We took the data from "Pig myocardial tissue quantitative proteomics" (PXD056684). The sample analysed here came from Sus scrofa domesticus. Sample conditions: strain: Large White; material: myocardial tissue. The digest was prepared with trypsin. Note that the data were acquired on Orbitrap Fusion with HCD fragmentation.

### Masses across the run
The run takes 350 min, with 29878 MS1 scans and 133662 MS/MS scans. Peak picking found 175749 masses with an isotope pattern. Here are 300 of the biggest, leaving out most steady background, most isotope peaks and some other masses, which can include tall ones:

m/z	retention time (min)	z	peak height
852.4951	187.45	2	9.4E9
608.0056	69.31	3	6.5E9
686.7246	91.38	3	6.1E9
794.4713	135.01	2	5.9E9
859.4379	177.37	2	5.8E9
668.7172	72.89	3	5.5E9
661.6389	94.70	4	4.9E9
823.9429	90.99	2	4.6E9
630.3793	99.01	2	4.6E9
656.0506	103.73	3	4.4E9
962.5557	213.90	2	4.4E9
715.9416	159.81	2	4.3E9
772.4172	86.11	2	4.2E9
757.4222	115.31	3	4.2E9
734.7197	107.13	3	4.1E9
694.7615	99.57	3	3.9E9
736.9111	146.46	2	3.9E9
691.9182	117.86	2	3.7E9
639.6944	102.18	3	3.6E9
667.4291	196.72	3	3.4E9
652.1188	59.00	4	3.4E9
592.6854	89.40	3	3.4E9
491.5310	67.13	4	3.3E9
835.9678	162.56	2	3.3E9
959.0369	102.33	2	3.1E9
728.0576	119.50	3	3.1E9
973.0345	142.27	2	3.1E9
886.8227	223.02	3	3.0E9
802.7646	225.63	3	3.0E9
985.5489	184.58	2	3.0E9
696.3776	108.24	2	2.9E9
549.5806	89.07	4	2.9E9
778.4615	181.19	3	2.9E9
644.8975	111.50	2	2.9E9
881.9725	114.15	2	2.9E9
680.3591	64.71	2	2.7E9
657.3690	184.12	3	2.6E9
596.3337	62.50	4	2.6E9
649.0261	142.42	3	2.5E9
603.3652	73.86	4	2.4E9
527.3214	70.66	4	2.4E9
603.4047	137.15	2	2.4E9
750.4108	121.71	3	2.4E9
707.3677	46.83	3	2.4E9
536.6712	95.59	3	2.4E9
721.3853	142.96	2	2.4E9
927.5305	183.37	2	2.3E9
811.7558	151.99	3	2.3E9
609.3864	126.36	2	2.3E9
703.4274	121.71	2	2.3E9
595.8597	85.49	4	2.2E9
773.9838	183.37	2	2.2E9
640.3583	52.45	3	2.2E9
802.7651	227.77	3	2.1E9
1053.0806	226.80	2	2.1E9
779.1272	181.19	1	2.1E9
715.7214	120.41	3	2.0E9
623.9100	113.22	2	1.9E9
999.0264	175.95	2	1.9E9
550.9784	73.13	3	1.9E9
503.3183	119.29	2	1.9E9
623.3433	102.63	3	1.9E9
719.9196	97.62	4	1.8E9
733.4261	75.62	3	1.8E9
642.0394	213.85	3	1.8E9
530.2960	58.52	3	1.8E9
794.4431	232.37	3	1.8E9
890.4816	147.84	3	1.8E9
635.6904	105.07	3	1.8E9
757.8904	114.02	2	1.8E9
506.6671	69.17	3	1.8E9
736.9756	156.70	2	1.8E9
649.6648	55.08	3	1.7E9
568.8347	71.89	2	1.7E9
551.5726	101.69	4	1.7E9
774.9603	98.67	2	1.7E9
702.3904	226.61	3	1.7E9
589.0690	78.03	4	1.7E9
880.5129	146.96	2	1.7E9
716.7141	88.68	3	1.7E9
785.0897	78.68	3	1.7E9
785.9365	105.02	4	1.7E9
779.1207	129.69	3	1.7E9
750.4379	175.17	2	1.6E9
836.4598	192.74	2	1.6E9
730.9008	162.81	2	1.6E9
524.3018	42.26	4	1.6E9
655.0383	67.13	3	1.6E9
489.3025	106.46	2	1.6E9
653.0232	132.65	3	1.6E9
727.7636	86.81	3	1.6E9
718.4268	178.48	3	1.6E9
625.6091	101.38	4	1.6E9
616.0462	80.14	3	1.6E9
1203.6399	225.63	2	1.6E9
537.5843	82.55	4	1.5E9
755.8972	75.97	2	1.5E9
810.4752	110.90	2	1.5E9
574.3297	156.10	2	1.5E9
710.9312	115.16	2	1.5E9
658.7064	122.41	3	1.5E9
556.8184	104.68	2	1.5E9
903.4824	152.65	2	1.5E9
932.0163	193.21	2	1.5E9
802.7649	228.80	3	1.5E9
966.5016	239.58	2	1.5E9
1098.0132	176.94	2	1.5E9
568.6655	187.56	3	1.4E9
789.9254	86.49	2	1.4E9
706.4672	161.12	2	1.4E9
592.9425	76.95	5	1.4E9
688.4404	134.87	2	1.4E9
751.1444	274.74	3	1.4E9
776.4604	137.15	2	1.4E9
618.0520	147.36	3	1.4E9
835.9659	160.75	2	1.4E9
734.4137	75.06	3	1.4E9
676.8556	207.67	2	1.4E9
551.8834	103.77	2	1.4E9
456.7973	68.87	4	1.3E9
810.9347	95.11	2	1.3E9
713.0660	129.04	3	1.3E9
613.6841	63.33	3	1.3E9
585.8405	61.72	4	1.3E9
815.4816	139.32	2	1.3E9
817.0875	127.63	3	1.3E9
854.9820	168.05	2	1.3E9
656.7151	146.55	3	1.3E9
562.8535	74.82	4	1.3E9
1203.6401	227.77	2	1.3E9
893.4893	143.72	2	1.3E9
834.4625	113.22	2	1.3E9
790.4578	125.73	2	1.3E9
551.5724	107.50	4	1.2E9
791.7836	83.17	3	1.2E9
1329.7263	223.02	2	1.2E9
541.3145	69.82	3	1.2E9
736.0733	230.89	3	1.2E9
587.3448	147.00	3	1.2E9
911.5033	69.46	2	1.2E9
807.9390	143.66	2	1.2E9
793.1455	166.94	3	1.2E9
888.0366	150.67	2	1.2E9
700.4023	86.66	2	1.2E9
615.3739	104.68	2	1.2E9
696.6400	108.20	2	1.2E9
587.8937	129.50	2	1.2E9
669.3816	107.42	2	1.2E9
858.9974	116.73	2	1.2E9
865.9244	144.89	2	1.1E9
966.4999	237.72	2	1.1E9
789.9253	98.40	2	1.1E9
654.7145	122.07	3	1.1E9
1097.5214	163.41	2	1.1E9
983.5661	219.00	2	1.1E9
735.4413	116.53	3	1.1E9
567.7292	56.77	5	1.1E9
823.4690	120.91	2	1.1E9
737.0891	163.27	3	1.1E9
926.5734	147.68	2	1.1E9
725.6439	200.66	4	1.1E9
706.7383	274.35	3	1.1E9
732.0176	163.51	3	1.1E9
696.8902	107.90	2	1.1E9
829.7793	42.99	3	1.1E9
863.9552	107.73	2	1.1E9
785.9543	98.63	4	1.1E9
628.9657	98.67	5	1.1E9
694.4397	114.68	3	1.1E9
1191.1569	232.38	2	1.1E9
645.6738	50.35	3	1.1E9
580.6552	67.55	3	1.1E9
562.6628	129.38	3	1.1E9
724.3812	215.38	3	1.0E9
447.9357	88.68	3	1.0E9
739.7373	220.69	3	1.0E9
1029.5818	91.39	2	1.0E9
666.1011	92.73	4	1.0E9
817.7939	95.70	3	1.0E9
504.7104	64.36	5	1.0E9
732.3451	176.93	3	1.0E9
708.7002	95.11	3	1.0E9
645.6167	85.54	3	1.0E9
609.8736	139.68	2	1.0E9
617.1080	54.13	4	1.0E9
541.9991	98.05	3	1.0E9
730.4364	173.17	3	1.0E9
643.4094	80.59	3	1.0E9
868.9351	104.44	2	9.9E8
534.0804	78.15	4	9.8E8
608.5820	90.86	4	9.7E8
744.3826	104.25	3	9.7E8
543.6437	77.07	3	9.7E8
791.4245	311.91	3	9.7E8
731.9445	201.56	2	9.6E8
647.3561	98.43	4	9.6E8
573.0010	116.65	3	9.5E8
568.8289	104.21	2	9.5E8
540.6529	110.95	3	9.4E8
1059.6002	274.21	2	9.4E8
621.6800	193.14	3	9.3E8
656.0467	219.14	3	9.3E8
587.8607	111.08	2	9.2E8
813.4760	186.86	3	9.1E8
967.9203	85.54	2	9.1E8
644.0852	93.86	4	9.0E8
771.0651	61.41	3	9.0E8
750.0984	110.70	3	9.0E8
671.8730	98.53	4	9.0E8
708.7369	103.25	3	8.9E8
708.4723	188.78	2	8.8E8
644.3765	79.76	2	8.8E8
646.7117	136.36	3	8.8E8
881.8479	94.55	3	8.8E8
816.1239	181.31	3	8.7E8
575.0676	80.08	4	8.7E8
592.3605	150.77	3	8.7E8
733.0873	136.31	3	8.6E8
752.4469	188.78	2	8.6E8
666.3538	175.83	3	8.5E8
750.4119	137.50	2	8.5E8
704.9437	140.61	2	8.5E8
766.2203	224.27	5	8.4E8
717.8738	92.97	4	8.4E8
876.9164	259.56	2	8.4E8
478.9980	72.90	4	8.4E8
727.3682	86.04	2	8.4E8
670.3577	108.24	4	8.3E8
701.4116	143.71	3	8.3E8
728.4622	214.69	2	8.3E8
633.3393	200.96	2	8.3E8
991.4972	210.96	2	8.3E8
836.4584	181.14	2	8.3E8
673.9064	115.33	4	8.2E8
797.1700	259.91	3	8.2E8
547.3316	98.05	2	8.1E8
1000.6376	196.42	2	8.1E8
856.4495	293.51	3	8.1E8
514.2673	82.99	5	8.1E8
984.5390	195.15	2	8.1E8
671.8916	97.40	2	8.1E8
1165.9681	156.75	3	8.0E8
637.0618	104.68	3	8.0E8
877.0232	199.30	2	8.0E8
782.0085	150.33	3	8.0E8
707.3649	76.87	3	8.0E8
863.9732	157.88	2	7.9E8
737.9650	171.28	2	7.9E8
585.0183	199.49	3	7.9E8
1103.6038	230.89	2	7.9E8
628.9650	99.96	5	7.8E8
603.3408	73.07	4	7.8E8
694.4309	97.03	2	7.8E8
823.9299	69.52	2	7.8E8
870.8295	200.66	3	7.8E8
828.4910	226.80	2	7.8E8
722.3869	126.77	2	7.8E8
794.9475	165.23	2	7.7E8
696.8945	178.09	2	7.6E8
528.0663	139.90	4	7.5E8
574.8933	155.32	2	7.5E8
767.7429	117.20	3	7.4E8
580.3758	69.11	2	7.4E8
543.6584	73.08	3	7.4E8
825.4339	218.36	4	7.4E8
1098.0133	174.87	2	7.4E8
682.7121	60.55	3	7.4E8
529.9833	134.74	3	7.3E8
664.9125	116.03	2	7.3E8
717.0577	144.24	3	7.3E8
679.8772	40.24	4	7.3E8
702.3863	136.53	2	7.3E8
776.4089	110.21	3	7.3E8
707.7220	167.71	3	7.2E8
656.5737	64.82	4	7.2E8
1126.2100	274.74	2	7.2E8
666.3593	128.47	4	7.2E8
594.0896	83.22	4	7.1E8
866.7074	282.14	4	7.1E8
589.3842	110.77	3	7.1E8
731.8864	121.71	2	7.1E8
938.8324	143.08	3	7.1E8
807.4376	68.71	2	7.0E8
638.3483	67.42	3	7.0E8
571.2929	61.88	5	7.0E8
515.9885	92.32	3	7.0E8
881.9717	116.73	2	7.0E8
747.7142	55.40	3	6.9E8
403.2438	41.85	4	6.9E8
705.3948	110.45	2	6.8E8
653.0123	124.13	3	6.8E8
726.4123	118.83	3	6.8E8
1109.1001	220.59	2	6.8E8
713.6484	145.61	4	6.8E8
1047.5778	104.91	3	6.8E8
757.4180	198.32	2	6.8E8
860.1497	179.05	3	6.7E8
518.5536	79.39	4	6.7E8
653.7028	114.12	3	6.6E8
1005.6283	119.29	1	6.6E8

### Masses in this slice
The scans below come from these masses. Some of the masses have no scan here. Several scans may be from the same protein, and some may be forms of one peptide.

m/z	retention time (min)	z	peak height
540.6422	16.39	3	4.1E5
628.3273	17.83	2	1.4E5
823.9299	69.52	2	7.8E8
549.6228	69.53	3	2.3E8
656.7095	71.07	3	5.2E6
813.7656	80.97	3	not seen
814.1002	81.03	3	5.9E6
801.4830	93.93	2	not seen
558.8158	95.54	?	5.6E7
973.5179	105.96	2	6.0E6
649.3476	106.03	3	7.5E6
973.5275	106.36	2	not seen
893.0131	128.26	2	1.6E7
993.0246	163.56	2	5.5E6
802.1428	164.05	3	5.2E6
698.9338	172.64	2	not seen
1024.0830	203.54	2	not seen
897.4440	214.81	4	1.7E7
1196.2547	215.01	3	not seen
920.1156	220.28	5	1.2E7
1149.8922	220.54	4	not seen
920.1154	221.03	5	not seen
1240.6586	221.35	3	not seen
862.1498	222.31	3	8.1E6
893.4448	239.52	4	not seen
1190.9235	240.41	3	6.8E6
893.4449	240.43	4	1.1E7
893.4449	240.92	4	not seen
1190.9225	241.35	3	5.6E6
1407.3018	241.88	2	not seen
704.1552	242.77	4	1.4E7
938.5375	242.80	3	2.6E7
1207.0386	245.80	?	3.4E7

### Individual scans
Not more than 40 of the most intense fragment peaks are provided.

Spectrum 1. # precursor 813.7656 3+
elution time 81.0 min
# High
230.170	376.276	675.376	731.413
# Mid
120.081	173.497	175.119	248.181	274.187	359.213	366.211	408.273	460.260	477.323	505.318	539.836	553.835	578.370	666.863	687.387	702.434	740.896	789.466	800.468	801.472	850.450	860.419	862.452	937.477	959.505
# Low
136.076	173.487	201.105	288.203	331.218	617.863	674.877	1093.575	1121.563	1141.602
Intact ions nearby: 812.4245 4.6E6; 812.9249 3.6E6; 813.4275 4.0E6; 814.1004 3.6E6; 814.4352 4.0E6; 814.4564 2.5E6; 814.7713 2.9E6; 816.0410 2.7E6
Call: (tmt)-VK(tmt)EQYQDMPMPEEK(tmt) - 0.99
Peak assignments:
imm(Y): 136.076
cleaved tag: 230.170
y4++: 366.211
y1: 376.276
b3++: 408.273
y2: 505.318
b5++: 553.835
b6++: 617.863
b7-NH3++: 666.863
b7++: 675.376
y4: 731.413
b8++: 740.896
y5: 862.452
y6: 959.505

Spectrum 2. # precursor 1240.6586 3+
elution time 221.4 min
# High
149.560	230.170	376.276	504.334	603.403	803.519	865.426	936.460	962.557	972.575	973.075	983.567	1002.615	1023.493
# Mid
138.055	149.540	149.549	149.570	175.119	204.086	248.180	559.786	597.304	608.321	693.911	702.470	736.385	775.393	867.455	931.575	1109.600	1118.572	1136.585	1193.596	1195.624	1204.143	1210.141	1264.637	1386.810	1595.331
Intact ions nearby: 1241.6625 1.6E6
Call: (tmt)-NYTQEASLGALQNLTAGSGPMPTSVAQTVVQK(tmt) - 0.99
Peak assignments:
cleaved tag: 230.170
y1: 376.276
y2: 504.334
y3: 603.403
b3: 608.321
y11++: 693.911
y4: 702.470
b4: 736.385
y5: 803.519
b5: 865.426
y6: 931.575
b6: 936.460
y7: 1002.615
b7: 1023.493
b8-H2O: 1118.572
b8: 1136.585
b9: 1193.596
b10: 1264.637
y11: 1386.810

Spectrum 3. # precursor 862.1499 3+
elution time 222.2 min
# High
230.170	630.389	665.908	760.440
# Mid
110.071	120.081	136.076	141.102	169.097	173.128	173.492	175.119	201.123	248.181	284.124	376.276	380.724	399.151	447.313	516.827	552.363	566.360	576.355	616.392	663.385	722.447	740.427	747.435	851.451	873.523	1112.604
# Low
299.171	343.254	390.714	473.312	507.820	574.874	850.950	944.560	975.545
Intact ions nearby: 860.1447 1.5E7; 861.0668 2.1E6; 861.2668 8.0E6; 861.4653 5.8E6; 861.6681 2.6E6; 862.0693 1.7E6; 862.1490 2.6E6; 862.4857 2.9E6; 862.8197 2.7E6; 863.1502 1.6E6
Call: TVLGQQILGQLDSSSLALPSEAK(tmt) - 0.90
Peak assignments:
a2: 173.128
b2: 201.123
cleaved tag: 230.170
int(LGQ): 299.171
y1: 376.276
y5++: 380.724
y2: 447.313
y3: 576.355
y4: 663.385
b7: 740.427
y5: 760.440
y6: 873.523
y7: 944.560

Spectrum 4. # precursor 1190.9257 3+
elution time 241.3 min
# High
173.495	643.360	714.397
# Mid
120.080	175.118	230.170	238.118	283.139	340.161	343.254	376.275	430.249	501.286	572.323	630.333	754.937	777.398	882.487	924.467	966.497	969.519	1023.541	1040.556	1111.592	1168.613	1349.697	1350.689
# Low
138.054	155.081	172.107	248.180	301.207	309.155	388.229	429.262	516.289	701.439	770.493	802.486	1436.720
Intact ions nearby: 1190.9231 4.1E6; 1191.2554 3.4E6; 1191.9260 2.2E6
Call: (tmt)-AEAAAAPASAAGPGQMSFTFASPTQVFFNGANVR - 0.99
Peak assignments:
imm(F): 120.080
int(GP): 155.081
y1: 175.118
cleaved tag: 230.170
int(PGQ): 283.139
b1: 301.207
int(GPGQ): 340.161
y3: 388.229
b2: 430.249
b3: 501.286
y5: 516.289
b4: 572.323
y6: 630.333
b5: 643.360
b6: 714.397
y7: 777.398
b8: 882.487
y8: 924.467
b9: 969.519
y9: 1023.541
b10: 1040.556
b11: 1111.592
b12: 1168.613
y12: 1349.697
y12 isotope: 1350.689
y13: 1436.720

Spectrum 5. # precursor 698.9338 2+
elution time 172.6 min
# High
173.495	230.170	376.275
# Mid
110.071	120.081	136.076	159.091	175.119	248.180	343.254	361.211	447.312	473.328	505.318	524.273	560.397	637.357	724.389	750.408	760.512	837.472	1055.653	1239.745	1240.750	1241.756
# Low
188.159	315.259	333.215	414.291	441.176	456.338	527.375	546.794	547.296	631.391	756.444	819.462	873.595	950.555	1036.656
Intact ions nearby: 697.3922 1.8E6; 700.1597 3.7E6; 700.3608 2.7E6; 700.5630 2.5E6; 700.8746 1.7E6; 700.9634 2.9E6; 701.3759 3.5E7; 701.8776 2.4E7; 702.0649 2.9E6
Call: (tmt)-MYLSLIAK(tmt) - 0.99
Peak assignments:
imm(Y): 136.076
cleaved tag: 230.170
a1: 333.215
b1: 361.211
y1: 376.275
y2: 447.312
b2: 524.273
y3: 560.397
b3: 637.357
b4: 724.389
y5: 760.512
b5-H2O: 819.462
b5: 837.472
y6: 873.595
b6: 950.555
y7: 1036.656

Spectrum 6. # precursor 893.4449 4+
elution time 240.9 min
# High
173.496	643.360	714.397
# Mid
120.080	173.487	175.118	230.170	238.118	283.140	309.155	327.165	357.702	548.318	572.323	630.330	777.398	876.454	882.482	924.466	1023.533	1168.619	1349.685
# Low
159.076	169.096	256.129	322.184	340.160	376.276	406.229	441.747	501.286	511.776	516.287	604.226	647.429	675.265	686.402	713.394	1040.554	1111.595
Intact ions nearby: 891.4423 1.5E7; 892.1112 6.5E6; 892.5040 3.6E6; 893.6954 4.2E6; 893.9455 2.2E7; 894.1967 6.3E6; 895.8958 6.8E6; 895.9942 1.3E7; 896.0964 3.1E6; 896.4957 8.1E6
Same neutral mass as scan 4, in a different charge state and at about the same time. Recurring here: that scan's b12, y1, y5, y6, y7, y8, y9 and y12.
Call: (tmt)-AEAAAAPASAAGPGQMSFTFASPTQVFFNGANVR - 0.90
Peak assignments:
imm(F): 120.080
int(AS): 159.076
int(AP): 169.096
y1: 175.118
cleaved tag: 230.170
int(PAS-H2O): 238.118
int(PAS): 256.129
int(PGQ): 283.140
int(PTQ-H2O): 309.155
int(PTQ): 327.165
int(GPGQ): 340.160
b3: 501.286
y5: 516.287
b4: 572.323
y6: 630.330
b5: 643.360
a6: 686.402
b6: 714.397
y7: 777.398
b8: 882.482
y8: 924.466
y9: 1023.533
b10: 1040.554
b11: 1111.595
b12: 1168.619
y12: 1349.685

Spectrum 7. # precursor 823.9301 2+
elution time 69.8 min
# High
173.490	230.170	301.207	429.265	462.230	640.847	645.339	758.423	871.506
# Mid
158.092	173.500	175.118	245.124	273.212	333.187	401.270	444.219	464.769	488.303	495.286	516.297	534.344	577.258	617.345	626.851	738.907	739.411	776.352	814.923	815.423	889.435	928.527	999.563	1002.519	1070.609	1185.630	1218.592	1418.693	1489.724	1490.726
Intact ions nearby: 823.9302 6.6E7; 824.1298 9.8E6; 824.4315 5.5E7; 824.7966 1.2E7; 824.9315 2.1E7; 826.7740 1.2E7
Call: (tmt)-AQSELLGAADEASR - 0.99
Peak assignments:
y1-NH3: 158.092
y1: 175.118
cleaved tag: 230.170
y2-NH3: 245.124
a1: 273.212
b1: 301.207
y3: 333.187
a2: 401.270
b2: 429.265
y4-H2O: 444.219
y4: 462.230
a3: 488.303
b3: 516.297
y5: 577.258
a4: 617.345
b4: 645.339
b5: 758.423
y8: 776.352
p-H2O++: 814.923
p-NH3++: 815.423
b6: 871.506
y9: 889.435
b7: 928.527
b8: 999.563
y10: 1002.519
b9: 1070.609
b10: 1185.630
y12: 1218.592

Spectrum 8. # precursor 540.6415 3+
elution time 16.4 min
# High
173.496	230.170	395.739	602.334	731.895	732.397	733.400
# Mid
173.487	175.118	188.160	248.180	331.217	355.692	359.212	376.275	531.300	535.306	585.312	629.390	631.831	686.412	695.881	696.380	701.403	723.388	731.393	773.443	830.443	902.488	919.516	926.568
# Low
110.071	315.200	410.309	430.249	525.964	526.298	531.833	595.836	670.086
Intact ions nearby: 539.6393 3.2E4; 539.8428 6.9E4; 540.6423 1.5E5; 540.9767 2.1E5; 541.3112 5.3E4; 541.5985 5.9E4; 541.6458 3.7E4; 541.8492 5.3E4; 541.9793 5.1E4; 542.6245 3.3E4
Call: (tmt)-EATAVESGNRK(tmt) - 0.99
Peak assignments:
cleaved tag: 230.170
y3-NH3++: 315.200
a1: 331.217
b1: 359.212
y1: 376.275
y5++: 395.739
b2: 430.249
b3: 531.300
y9++: 595.836
b4: 602.334
y3-NH3: 629.390
y4-NH3: 686.412
b5: 701.403
y5-NH3: 773.443
b6: 830.443
y6-NH3: 902.488
y6: 919.516

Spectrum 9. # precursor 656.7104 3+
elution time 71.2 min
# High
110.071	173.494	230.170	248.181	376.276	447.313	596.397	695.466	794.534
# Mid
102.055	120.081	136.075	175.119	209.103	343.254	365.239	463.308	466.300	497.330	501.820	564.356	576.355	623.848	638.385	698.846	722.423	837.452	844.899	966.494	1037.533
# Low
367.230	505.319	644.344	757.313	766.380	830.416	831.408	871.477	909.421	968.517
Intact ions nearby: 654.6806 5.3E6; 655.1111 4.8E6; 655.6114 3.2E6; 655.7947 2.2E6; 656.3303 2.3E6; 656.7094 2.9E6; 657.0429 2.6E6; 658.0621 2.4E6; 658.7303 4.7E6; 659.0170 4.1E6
Call: (tmt)-PGLVVVHAEDGTTSK(tmt) - 0.99
Peak assignments:
imm(E): 102.055
imm(H): 110.071
int(HA): 209.103
cleaved tag: 230.170
y1: 376.276
y2: 463.308
b7++: 466.300
b3: 497.330
b8++: 501.820
y3: 564.356
b4: 596.397
b10++: 623.848
b5: 695.466
y5: 722.423
b6: 794.534
y6: 837.452
y7: 966.494
y8: 1037.533

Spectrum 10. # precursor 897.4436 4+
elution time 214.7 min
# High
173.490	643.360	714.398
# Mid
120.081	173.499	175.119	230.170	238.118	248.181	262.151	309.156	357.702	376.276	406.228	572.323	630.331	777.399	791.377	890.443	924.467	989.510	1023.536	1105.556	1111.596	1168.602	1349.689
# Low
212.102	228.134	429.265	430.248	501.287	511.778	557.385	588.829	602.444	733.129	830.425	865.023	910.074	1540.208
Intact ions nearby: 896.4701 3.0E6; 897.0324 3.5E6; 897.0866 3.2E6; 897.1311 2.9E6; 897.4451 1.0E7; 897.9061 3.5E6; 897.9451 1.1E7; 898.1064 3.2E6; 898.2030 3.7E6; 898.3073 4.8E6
Compared with scan 4, this peptide measures about 15.99 Da heavier. Recurring here: that scan's b6, b11, y1, y6, y7, y8, y9 and y12.
Call: (tmt)-AEAAAAPASAAGP(ox)GQMSFTFASPTQVFFNGANVR - 0.65 / (tmt)-AEAAAAPASAAGPGQM(ox)SFTFASPTQVFFNGANVR - 0.20
Too few site-determining ions to place the modification firmly.
Peak assignments (top candidate):
imm(F): 120.081
y1: 175.119
int(QV): 228.134
cleaved tag: 230.170
b2: 430.248
b3: 501.287
b4: 572.323
y6: 630.331
b5: 643.360
b6: 714.398
y7: 777.399
y8: 924.467
y9: 1023.536
b11: 1111.596
y12: 1349.689

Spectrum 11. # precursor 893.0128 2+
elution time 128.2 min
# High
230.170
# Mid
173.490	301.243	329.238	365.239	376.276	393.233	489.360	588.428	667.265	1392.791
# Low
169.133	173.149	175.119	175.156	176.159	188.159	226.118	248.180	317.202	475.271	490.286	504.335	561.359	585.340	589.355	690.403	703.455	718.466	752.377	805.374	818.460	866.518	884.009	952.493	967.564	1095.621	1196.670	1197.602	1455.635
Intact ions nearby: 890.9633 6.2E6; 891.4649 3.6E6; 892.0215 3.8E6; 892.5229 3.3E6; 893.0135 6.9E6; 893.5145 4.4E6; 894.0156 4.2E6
Call: (tmt)-YPVTQTYDVLK(tmt) - 0.99
Peak assignments:
cleaved tag: 230.170
a1: 365.239
y1: 376.276
b1: 393.233
y2: 489.360
b2: 490.286
a3: 561.359
y3: 588.428
b3: 589.355
b4: 690.403
y4: 703.455
b5: 818.460
y5: 866.518
p-H2O++: 884.009
y6: 967.564
y7: 1095.621
y8: 1196.670
b8: 1197.602
y10: 1392.791
Looks chimeric with: (tmt)-SASYNLSLTLQK(tmt) (2+, m/z 892.02): b3 475.271, y2 504.335, y4 718.466, b5 752.377, b7 952.493

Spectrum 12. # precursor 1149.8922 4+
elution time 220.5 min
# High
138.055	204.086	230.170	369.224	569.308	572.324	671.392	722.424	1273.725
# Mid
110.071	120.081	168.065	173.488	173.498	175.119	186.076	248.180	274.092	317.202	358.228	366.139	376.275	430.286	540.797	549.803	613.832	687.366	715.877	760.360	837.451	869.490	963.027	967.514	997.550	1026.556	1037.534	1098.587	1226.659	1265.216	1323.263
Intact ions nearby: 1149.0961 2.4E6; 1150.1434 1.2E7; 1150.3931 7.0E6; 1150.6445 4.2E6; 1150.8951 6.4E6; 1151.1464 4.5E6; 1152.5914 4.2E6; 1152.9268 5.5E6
Compared with scan 9, the neutral mass is about 2628.43 Da heavier. Recurring here: that scan's y1, y5, y6 and y8.
Call: (tmt)-QVDVPTQTGAFGILASHVPTLQVLRPGLVVVHAEDGTTSK(tmt) - 0.90
Peak assignments:
imm(H): 110.071
imm(F): 120.081
cleaved tag: 230.170
b1: 358.228
y1: 376.275
b3: 572.324
b4: 671.392
y5: 722.424
y6: 837.451
b6: 869.490
b17-H2O++: 967.514
b7: 997.550
y8: 1037.534
b10: 1226.659
y22-NH3++: 1265.216
y22++: 1273.725
y23++: 1323.263

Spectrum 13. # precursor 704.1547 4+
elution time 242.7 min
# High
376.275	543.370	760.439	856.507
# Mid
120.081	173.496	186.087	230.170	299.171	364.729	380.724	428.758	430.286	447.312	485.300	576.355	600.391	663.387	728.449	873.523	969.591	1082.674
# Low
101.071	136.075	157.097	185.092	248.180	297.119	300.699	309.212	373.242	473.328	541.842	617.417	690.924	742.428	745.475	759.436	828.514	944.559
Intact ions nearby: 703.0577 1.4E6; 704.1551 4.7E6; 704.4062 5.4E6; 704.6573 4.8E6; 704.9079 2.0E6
Against scan 3, this peptide measures about 229.16 Da heavier. Recurring here: scan 3's y1, y2, y3, y4, y5, y5++, y6 and y7. Moved by the same mass: scan 3's b2 to 430.286, b7 to 969.591.
Call: (tmt)-TVLGQQILGQLDSSSLALPSEAK(tmt) - 0.99
Peak assignments:
imm(Q): 101.071
int(PS-CO): 157.097
int(PS): 185.092
int(GQ): 186.087
cleaved tag: 230.170
int(LGQ): 299.171
y1: 376.275
y5++: 380.724
b2: 430.286
y2: 447.312
b3: 543.370
y3: 576.355
b4: 600.391
y4: 663.387
b5: 728.449
y5-H2O: 742.428
y5: 760.439
a6: 828.514
b6: 856.507
y6: 873.523
y7: 944.559
b7: 969.591
b8: 1082.674

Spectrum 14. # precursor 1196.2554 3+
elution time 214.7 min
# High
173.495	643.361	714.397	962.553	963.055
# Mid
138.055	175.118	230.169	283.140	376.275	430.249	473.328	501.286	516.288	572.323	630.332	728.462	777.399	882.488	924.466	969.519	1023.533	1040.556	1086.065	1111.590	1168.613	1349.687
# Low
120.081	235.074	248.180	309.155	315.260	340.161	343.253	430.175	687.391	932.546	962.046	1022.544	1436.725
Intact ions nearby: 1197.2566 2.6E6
Relative to scan 4, this peptide measures about 15.99 Da heavier. Recurring here: scan 4's y1, y5, y6, y7, y8, y9, y12 and y13.
Call: (tmt)-AEAAAAPASAAGP(ox)GQMSFTFASPTQVFFNGANVR - 0.70 / (tmt)-AEAAAAPASAAGPGQM(ox)SFTFASPTQVFFNGANVR - 0.30
Too few site-determining ions to place the modification firmly.
Peak assignments (top candidate):
imm(F): 120.081
y1: 175.118
cleaved tag: 230.169
int(P(ox)GQM): 430.175
b2: 430.249
b3: 501.286
y5: 516.288
b4: 572.323
y6: 630.332
b5: 643.361
b6: 714.397
y7: 777.399
b8: 882.488
y8: 924.466
b9: 969.519
b10-H2O: 1022.544
y9: 1023.533
b10: 1040.556
b11: 1111.590
b12: 1168.613
y12: 1349.687
y13: 1436.725

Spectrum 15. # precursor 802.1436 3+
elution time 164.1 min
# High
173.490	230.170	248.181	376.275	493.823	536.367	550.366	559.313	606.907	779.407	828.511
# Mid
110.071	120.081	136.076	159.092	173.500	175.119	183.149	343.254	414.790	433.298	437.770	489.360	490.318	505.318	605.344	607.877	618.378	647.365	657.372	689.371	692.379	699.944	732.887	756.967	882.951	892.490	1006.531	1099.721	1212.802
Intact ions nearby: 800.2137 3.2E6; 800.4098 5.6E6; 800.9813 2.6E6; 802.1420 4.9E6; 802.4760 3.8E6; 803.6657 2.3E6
Call: (tmt)-K(tmt)QITGLLWNLSSNDK(tmt) - 0.99
Peak assignments:
imm(W): 159.092
cleaved tag: 230.170
y1: 376.275
b3++: 414.790
b5++: 493.823
b6++: 550.366
y3: 605.344
b7++: 606.907
y4: 692.379
b8++: 699.944
b9++: 756.967
y5: 779.407
y6: 892.490
y7: 1006.531
b6: 1099.721
b7: 1212.802

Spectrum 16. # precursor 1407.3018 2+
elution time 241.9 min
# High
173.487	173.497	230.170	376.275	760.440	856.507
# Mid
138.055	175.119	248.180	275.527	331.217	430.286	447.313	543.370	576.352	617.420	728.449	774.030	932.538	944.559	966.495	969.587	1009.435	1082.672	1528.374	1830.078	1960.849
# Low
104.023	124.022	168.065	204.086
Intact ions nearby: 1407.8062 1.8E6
Same neutral mass as scan 13, at another charge. Shared peaks include scan 13's b6, b7, b8, y1, y2, y3, y5 and y7.
Call: (tmt)-TVLGQQILGQLDSSSLALPSEAK(tmt) - 0.99
Peak assignments:
cleaved tag: 230.170
b1: 331.217
y1: 376.275
b2: 430.286
y2: 447.313
b3: 543.370
y3: 576.352
b5: 728.449
y5: 760.440
b6: 856.507
y7: 944.559
b7: 969.587
b8: 1082.672

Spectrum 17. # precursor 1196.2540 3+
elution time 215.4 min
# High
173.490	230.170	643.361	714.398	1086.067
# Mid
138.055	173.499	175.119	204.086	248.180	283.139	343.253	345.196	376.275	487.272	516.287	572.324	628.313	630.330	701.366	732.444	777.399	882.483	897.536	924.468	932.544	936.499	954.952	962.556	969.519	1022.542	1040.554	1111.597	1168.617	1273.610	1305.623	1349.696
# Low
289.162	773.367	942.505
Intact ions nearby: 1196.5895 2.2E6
Compared with scan 4, this peptide measures about 15.98 Da heavier. The peaks in common include that scan's b11, b12, y1, y5, y6, y7, y8 and y12.
Call: (tmt)-AEAAAAPASAAGP(ox)GQMSFTFASPTQVFFNGANVR - 0.65 / (tmt)-AEAAAAPASAAGPGQM(ox)SFTFASPTQVFFNGANVR - 0.25
Too few site-determining ions to place the modification firmly.
Peak assignments (top candidate):
y1: 175.119
cleaved tag: 230.170
y5: 516.287
b4: 572.324
y6: 630.330
b5: 643.361
b6: 714.398
y7: 777.399
b8: 882.483
y8: 924.468
b9: 969.519
b10-H2O: 1022.542
b10: 1040.554
b11: 1111.597
b12: 1168.617
y12: 1349.696

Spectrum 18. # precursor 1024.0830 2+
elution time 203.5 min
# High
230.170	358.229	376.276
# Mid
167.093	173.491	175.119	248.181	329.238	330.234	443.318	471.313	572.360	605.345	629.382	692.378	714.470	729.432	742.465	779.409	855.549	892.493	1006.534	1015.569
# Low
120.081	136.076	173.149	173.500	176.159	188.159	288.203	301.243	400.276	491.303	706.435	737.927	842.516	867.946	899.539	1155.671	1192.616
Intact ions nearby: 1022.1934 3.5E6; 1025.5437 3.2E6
Against scan 15, the neutral mass is about 357.26 Da lighter. Shared peaks include that scan's y1, y3, y4, y5, y6 and y7. Moved by the same mass: scan 15's b6 to 742.465 (b5 here), b7 to 855.549 (b6 here).
Call: (tmt)-QITGLLWNLSSNDK(tmt) - 0.99
Peak assignments:
cleaved tag: 230.170
a1: 330.234
b1: 358.229
y1: 376.276
a2: 443.318
b2: 471.313
y2: 491.303
b3: 572.360
y3: 605.345
b4: 629.382
y4: 692.378
a5: 714.470
b5: 742.465
y5: 779.409
b6: 855.549
y6: 892.493
y7: 1006.534
p-NH3++: 1015.569
b8: 1155.671
y8: 1192.616

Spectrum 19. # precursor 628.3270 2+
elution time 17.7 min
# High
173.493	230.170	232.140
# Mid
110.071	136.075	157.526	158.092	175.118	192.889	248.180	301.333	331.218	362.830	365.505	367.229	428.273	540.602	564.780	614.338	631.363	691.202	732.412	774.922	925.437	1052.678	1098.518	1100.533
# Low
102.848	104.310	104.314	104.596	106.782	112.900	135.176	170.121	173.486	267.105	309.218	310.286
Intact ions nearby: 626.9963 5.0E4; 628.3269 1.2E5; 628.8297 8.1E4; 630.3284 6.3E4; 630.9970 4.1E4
Call: (tmt)-TGTAATYEGR - 0.99
Peak assignments:
imm(Y): 136.075
y1-NH3: 158.092
y1: 175.118
cleaved tag: 230.170
y2: 232.140
b1: 331.218
b5: 631.363
b6: 732.412
y9: 925.437

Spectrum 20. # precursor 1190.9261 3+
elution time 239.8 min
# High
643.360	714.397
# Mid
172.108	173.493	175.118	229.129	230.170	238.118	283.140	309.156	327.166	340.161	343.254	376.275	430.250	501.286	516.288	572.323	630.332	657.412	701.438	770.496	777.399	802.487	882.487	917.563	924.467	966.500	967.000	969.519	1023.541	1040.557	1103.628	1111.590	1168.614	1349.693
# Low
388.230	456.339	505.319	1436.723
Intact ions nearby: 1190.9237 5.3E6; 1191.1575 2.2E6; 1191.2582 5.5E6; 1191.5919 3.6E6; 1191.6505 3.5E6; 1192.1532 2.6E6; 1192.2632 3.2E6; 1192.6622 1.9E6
The same precursor as scan 4, but 2 min earlier. The peaks in common include scan 4's y3, y5, y6, y7, y8, y9, y12 and y13.
Call: (tmt)-AEAAAAPASAAGPGQMSFTFASPTQVFFNGANVR - 0.99
Peak assignments:
y1: 175.118
cleaved tag: 230.170
int(PGQ): 283.140
int(PTQ-H2O): 309.156
int(PTQ): 327.166
int(GPGQ): 340.161
y3: 388.230
b2: 430.250
b3: 501.286
y5: 516.288
b4: 572.323
y6: 630.332
b5: 643.360
b6: 714.397
y7: 777.399
b8: 882.487
y8: 924.467
b9: 969.519
y9: 1023.541
b10: 1040.557
b11: 1111.590
b12: 1168.614
y12: 1349.693
y13: 1436.723

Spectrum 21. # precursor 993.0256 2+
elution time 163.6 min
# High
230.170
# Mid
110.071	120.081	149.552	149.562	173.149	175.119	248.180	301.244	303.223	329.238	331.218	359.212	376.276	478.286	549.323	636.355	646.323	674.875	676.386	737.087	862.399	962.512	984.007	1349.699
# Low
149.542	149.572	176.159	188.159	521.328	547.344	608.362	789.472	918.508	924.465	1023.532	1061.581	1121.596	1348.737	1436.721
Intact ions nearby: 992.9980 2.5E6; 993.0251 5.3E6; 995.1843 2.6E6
Compared with scan 6, the neutral mass is about 1585.71 Da lighter. Shared peaks include scan 6's y1, y8, y9 and y12.
Call: (tmt)-TFASPTQVFFNGANVR - 0.90
Peak assignments:
imm(F): 120.081
y1: 175.119
cleaved tag: 230.170
a1: 303.223
b1: 331.218
b2: 478.286
a3: 521.328
b3: 549.323
a4: 608.362
b4: 636.355
y8: 924.465
b7: 962.512
y9: 1023.532
b8: 1061.581
y12: 1349.699
y13: 1436.721

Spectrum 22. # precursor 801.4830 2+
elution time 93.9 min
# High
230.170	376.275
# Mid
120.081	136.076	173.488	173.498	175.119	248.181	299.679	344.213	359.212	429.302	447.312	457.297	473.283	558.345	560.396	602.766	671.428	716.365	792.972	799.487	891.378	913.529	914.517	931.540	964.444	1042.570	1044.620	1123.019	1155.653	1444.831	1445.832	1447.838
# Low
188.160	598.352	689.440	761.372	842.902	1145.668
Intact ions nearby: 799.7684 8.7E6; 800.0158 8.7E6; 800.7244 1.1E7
Call: (tmt)-NLTLQNEIAK(tmt) - 0.99
Peak assignments:
cleaved tag: 230.170
b1: 344.213
y1: 376.275
a2: 429.302
y2: 447.312
b2: 457.297
b3: 558.345
y3: 560.396
b4: 671.428
y4: 689.440
p-NH3++: 792.972
b5: 799.487
b6: 913.529
y6-NH3: 914.517
y6: 931.540
b7: 1042.570
y7: 1044.620
y8: 1145.668
b8: 1155.653

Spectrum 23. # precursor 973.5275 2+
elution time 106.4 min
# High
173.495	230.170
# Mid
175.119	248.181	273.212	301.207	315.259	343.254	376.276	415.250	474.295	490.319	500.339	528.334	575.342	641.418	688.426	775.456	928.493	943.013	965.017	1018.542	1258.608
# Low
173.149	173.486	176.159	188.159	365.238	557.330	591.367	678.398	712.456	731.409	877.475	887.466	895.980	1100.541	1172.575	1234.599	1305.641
Call: (tmt)-IMTISAGDSYSTNK(tmt) - 0.90
Peak assignments:
cleaved tag: 230.170
a1: 315.259
b1: 343.254
y1: 376.276
b2: 474.295
y2: 490.319
b3-H2O: 557.330
b3: 575.342
y3: 591.367
y4: 678.398
b4: 688.426
b5: 775.456
y6: 928.493
b8: 1018.542
y8: 1100.541
y10: 1258.608

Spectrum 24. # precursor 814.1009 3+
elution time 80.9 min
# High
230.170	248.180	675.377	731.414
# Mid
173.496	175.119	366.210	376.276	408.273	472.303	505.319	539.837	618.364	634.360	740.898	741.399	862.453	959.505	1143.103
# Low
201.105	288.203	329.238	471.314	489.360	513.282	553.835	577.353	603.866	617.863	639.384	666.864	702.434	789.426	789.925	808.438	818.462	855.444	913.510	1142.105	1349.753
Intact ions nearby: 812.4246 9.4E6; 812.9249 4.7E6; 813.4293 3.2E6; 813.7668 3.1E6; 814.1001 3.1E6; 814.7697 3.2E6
Call: (tmt)-VK(tmt)EQYQDMPMPEEK(tmt) via the M+1 peak - 0.99
Peak assignments:
cleaved tag: 230.170
b1: 329.238
y4++: 366.210
y1: 376.276
b3++: 408.273
b4++: 472.303
y2: 505.319
b5++: 553.835
b6++: 617.863
b6++ isotope: 618.364
y3: 634.360
b7-NH3++: 666.864
b7++: 675.377
y4: 731.414
b8++: 740.898
b8++ isotope: 741.399
b9++: 789.426
b9++ isotope: 789.925
y5: 862.453
y6: 959.505
b7: 1349.753

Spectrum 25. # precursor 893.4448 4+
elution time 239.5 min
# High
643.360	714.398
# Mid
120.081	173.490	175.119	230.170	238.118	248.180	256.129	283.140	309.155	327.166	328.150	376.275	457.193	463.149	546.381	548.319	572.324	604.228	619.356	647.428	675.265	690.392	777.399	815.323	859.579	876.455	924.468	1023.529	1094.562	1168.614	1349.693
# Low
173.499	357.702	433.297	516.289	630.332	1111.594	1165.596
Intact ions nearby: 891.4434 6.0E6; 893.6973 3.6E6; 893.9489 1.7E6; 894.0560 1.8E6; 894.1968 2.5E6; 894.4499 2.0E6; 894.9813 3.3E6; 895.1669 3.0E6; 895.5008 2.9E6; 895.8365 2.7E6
The same precursor as scan 6. Recurring here: scan 6's b12, y1, y5, y6, y7, y8, y9 and y12.
Call: (tmt)-AEAAAAPASAAGPGQMSFTFASPTQVFFNGANVR - 0.90
Peak assignments:
imm(F): 120.081
y1: 175.119
cleaved tag: 230.170
int(PAS-H2O): 238.118
int(PAS): 256.129
int(PGQ): 283.140
int(PTQ-H2O): 309.155
int(PTQ): 327.166
y5: 516.289
b4: 572.324
y6: 630.332
b5: 643.360
b6: 714.398
y7: 777.399
y8: 924.468
y9: 1023.529
b11: 1111.594
b12: 1168.614
y12: 1349.693

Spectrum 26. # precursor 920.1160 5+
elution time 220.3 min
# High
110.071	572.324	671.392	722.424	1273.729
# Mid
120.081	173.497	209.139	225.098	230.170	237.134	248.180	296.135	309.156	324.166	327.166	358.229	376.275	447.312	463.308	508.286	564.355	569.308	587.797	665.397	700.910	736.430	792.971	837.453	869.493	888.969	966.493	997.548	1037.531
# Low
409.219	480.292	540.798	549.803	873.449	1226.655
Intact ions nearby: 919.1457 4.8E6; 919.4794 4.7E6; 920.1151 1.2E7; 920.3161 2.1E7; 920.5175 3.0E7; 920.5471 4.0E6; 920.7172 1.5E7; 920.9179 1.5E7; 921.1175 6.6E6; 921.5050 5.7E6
Same neutral mass as scan 12, in a different charge state and at about the same time. The peaks in common include that scan's b6, b7, b10, y1, y5, y6, y8 and y22++.
Call: (tmt)-QVDVPTQTGAFGILASHVPTLQVLRPGLVVVHAEDGTTSK(tmt) - 0.90
Peak assignments:
imm(H): 110.071
imm(F): 120.081
int(HV-CO): 209.139
int(SH): 225.098
cleaved tag: 230.170
int(HV): 237.134
int(ASH): 296.135
int(PTQ-H2O): 309.156
int(SHV): 324.166
int(PTQ): 327.166
b1: 358.229
y1: 376.275
int(LASH): 409.219
y2: 463.308
y3: 564.355
b3: 572.324
y9++: 587.797
y4: 665.397
b4: 671.392
y5: 722.424
y6: 837.453
b6: 869.493
y7: 966.493
b7: 997.548
y8: 1037.531
b10: 1226.655
y22++: 1273.729

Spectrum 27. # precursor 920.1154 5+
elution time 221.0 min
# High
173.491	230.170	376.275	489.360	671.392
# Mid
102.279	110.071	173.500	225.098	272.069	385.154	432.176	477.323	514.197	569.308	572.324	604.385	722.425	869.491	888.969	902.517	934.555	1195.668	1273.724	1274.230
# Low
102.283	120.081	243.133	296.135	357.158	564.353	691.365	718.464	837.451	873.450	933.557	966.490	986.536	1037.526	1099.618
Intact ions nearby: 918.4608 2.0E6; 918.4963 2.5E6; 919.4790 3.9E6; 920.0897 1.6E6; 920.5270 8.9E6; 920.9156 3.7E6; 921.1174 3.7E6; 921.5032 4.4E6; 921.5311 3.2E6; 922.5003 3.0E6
Same neutral mass as scan 12, at another charge and at about the same time. Shared peaks include scan 12's b3, b4, b6, y1, y5, y6, y8 and y22++.
Call: (tmt)-QVDVPTQTGAFGILASHVPTLQVLRPGLVVVHAEDGTTSK(tmt) - 0.90
Peak assignments:
imm(H): 110.071
imm(F): 120.081
cleaved tag: 230.170
int(ASH): 296.135
y1: 376.275
y3: 564.353
b3: 572.324
b4: 671.392
y5: 722.425
y6: 837.451
b6: 869.491
y7: 966.490
y8: 1037.526
y22++: 1273.724
y22++ isotope: 1274.230

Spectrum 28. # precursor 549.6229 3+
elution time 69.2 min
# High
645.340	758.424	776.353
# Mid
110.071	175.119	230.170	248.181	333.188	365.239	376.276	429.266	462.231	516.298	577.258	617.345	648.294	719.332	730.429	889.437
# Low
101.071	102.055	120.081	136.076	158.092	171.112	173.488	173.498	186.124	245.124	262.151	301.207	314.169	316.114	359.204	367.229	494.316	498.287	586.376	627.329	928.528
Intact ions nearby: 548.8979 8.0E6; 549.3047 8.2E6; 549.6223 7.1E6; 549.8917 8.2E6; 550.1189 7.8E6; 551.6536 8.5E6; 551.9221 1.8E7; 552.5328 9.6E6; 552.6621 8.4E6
Same neutral mass as scan 7, in a different charge state. Recurring here: that scan's b5, b7, y1, y3, y4, y5, y8 and y9.
Call: (tmt)-AQSELLGAADEASR - 0.99
Peak assignments:
imm(Q): 101.071
imm(E): 102.055
y1-NH3: 158.092
int(LG): 171.112
y1: 175.119
cleaved tag: 230.170
y2-NH3: 245.124
y2: 262.151
b1: 301.207
int(ADE): 316.114
y3: 333.188
b2: 429.266
y4: 462.231
b3-H2O: 498.287
b3: 516.298
y5: 577.258
a4: 617.345
b4-H2O: 627.329
b4: 645.340
y6: 648.294
y7: 719.332
a5: 730.429
b5: 758.424
y8: 776.353
y9: 889.437
b7: 928.528

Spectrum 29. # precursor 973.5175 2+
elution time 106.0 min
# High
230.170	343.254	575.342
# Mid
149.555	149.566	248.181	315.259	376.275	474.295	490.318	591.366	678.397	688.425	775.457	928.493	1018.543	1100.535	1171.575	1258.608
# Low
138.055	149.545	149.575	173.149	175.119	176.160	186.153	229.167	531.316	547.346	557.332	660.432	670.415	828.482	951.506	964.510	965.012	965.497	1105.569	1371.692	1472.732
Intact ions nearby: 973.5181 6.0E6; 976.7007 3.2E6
Same precursor as scan 23 and at about the same time. The peaks in common include scan 23's b8, y1, y2, y3, y4, y6, y8 and y10.
Call: (tmt)-IMTISAGDSYSTNK(tmt) - 0.99
Peak assignments:
cleaved tag: 230.170
a1: 315.259
b1: 343.254
y1: 376.275
b2: 474.295
y2: 490.318
a3: 547.346
b3-H2O: 557.332
b3: 575.342
y3: 591.366
a4: 660.432
b4-H2O: 670.415
y4: 678.397
b4: 688.425
b5: 775.457
b6-H2O: 828.482
y6: 928.493
p-H2O++: 964.510
p-NH3++: 965.012
b8: 1018.543
y8: 1100.535
b9: 1105.569
y9: 1171.575
y10: 1258.608
y11: 1371.692
y12: 1472.732

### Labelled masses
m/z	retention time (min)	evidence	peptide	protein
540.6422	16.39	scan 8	(tmt)-EATAVESGNRK(tmt)	Plakophilin-2 (A0A8D0MN32)
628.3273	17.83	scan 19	(tmt)-TGTAATYEGR	Plakophilin-2 (A0A8D0MN32)
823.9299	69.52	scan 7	(tmt)-AQSELLGAADEASR	ATP synthase F(1) complex subunit delta, mitochondrial (A0A8D1ULK3)
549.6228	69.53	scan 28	(tmt)-AQSELLGAADEASR	ATP synthase F(1) complex subunit delta, mitochondrial (A0A8D1ULK3)
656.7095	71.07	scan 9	(tmt)-PGLVVVHAEDGTTSK(tmt)	ATP synthase F(1) complex subunit delta, mitochondrial (A0A8D1ULK3)
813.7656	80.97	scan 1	(tmt)-VK(tmt)EQYQDMPMPEEK(tmt)	Plakophilin-2 (A0A8D0MN32)
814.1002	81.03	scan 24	(tmt)-VK(tmt)EQYQDMPMPEEK(tmt) via the M+1 peak	Plakophilin-2 (A0A8D0MN32)
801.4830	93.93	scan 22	(tmt)-NLTLQNEIAK(tmt)	Plakophilin-2 (A0A8D0MN32)
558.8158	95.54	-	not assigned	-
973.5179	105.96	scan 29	(tmt)-IMTISAGDSYSTNK(tmt)	Plakophilin-2 (A0A8D0MN32)
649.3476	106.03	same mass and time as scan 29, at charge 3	(tmt)-IMTISAGDSYSTNK(tmt)	Plakophilin-2 (A0A8D0MN32)
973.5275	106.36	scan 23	(tmt)-IMTISAGDSYSTNK(tmt)	Plakophilin-2 (A0A8D0MN32)
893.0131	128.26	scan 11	(tmt)-YPVTQTYDVLK(tmt)	Plakophilin-2 (A0A8D0MN32)
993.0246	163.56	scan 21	(tmt)-TFASPTQVFFNGANVR	ATP synthase F(1) complex subunit delta, mitochondrial (A0A8D1ULK3)
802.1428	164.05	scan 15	(tmt)-K(tmt)QITGLLWNLSSNDK(tmt)	Plakophilin-2 (A0A8D0MN32)
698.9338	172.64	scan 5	(tmt)-MYLSLIAK(tmt)	Plakophilin-2 (A0A8D0MN32)
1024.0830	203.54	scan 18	(tmt)-QITGLLWNLSSNDK(tmt)	Plakophilin-2 (A0A8D0MN32)
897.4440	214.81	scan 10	(tmt)-AEAAAAPASAAGP(ox)GQMSFTFASPTQVFFNGANVR (site uncertain)	ATP synthase F(1) complex subunit delta, mitochondrial (A0A8D1ULK3)
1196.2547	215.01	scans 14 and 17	(tmt)-AEAAAAPASAAGP(ox)GQMSFTFASPTQVFFNGANVR (site uncertain)	ATP synthase F(1) complex subunit delta, mitochondrial (A0A8D1ULK3)
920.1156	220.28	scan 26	(tmt)-QVDVPTQTGAFGILASHVPTLQVLRPGLVVVHAEDGTTSK(tmt)	ATP synthase F(1) complex subunit delta, mitochondrial (A0A8D1ULK3)
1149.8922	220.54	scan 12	(tmt)-QVDVPTQTGAFGILASHVPTLQVLRPGLVVVHAEDGTTSK(tmt)	ATP synthase F(1) complex subunit delta, mitochondrial (A0A8D1ULK3)
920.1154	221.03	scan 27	(tmt)-QVDVPTQTGAFGILASHVPTLQVLRPGLVVVHAEDGTTSK(tmt)	ATP synthase F(1) complex subunit delta, mitochondrial (A0A8D1ULK3)
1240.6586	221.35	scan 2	(tmt)-NYTQEASLGALQNLTAGSGPMPTSVAQTVVQK(tmt)	Plakophilin-2 (A0A8D0MN32)
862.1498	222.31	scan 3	TVLGQQILGQLDSSSLALPSEAK(tmt)	Plakophilin-2 (A0A8D0MN32)
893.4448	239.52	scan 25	(tmt)-AEAAAAPASAAGPGQMSFTFASPTQVFFNGANVR	ATP synthase F(1) complex subunit delta, mitochondrial (A0A8D1ULK3)
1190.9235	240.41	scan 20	(tmt)-AEAAAAPASAAGPGQMSFTFASPTQVFFNGANVR	ATP synthase F(1) complex subunit delta, mitochondrial (A0A8D1ULK3)
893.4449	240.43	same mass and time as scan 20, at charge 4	(tmt)-AEAAAAPASAAGPGQMSFTFASPTQVFFNGANVR	ATP synthase F(1) complex subunit delta, mitochondrial (A0A8D1ULK3)
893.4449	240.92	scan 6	(tmt)-AEAAAAPASAAGPGQMSFTFASPTQVFFNGANVR	ATP synthase F(1) complex subunit delta, mitochondrial (A0A8D1ULK3)
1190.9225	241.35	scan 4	(tmt)-AEAAAAPASAAGPGQMSFTFASPTQVFFNGANVR	ATP synthase F(1) complex subunit delta, mitochondrial (A0A8D1ULK3)
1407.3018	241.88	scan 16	(tmt)-TVLGQQILGQLDSSSLALPSEAK(tmt)	Plakophilin-2 (A0A8D0MN32)
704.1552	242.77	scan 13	(tmt)-TVLGQQILGQLDSSSLALPSEAK(tmt)	Plakophilin-2 (A0A8D0MN32)
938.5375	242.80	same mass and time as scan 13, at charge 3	(tmt)-TVLGQQILGQLDSSSLALPSEAK(tmt)	Plakophilin-2 (A0A8D0MN32)
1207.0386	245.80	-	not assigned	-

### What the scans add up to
- Scans 1, 2, 3, 5, 8, 11, 13, 15, 16, 18, 19, 22, 23, 24 and 29: 11 peptides of Plakophilin-2 (A0A8D0MN32). These scans cover residues 15-37, 102-122, 268-278, 418-432, 573-586, 603-610, 614-645, 677-686 and 740-753 of its 799 residues.
- Scans 4, 6, 7, 9, 10, 12, 14, 17, 20, 21, 25, 26, 27 and 28: 5 peptides of ATP synthase F(1) complex subunit delta, mitochondrial (A0A8D1ULK3). These scans cover residues 23-96 and 137-150 of its 168 residues.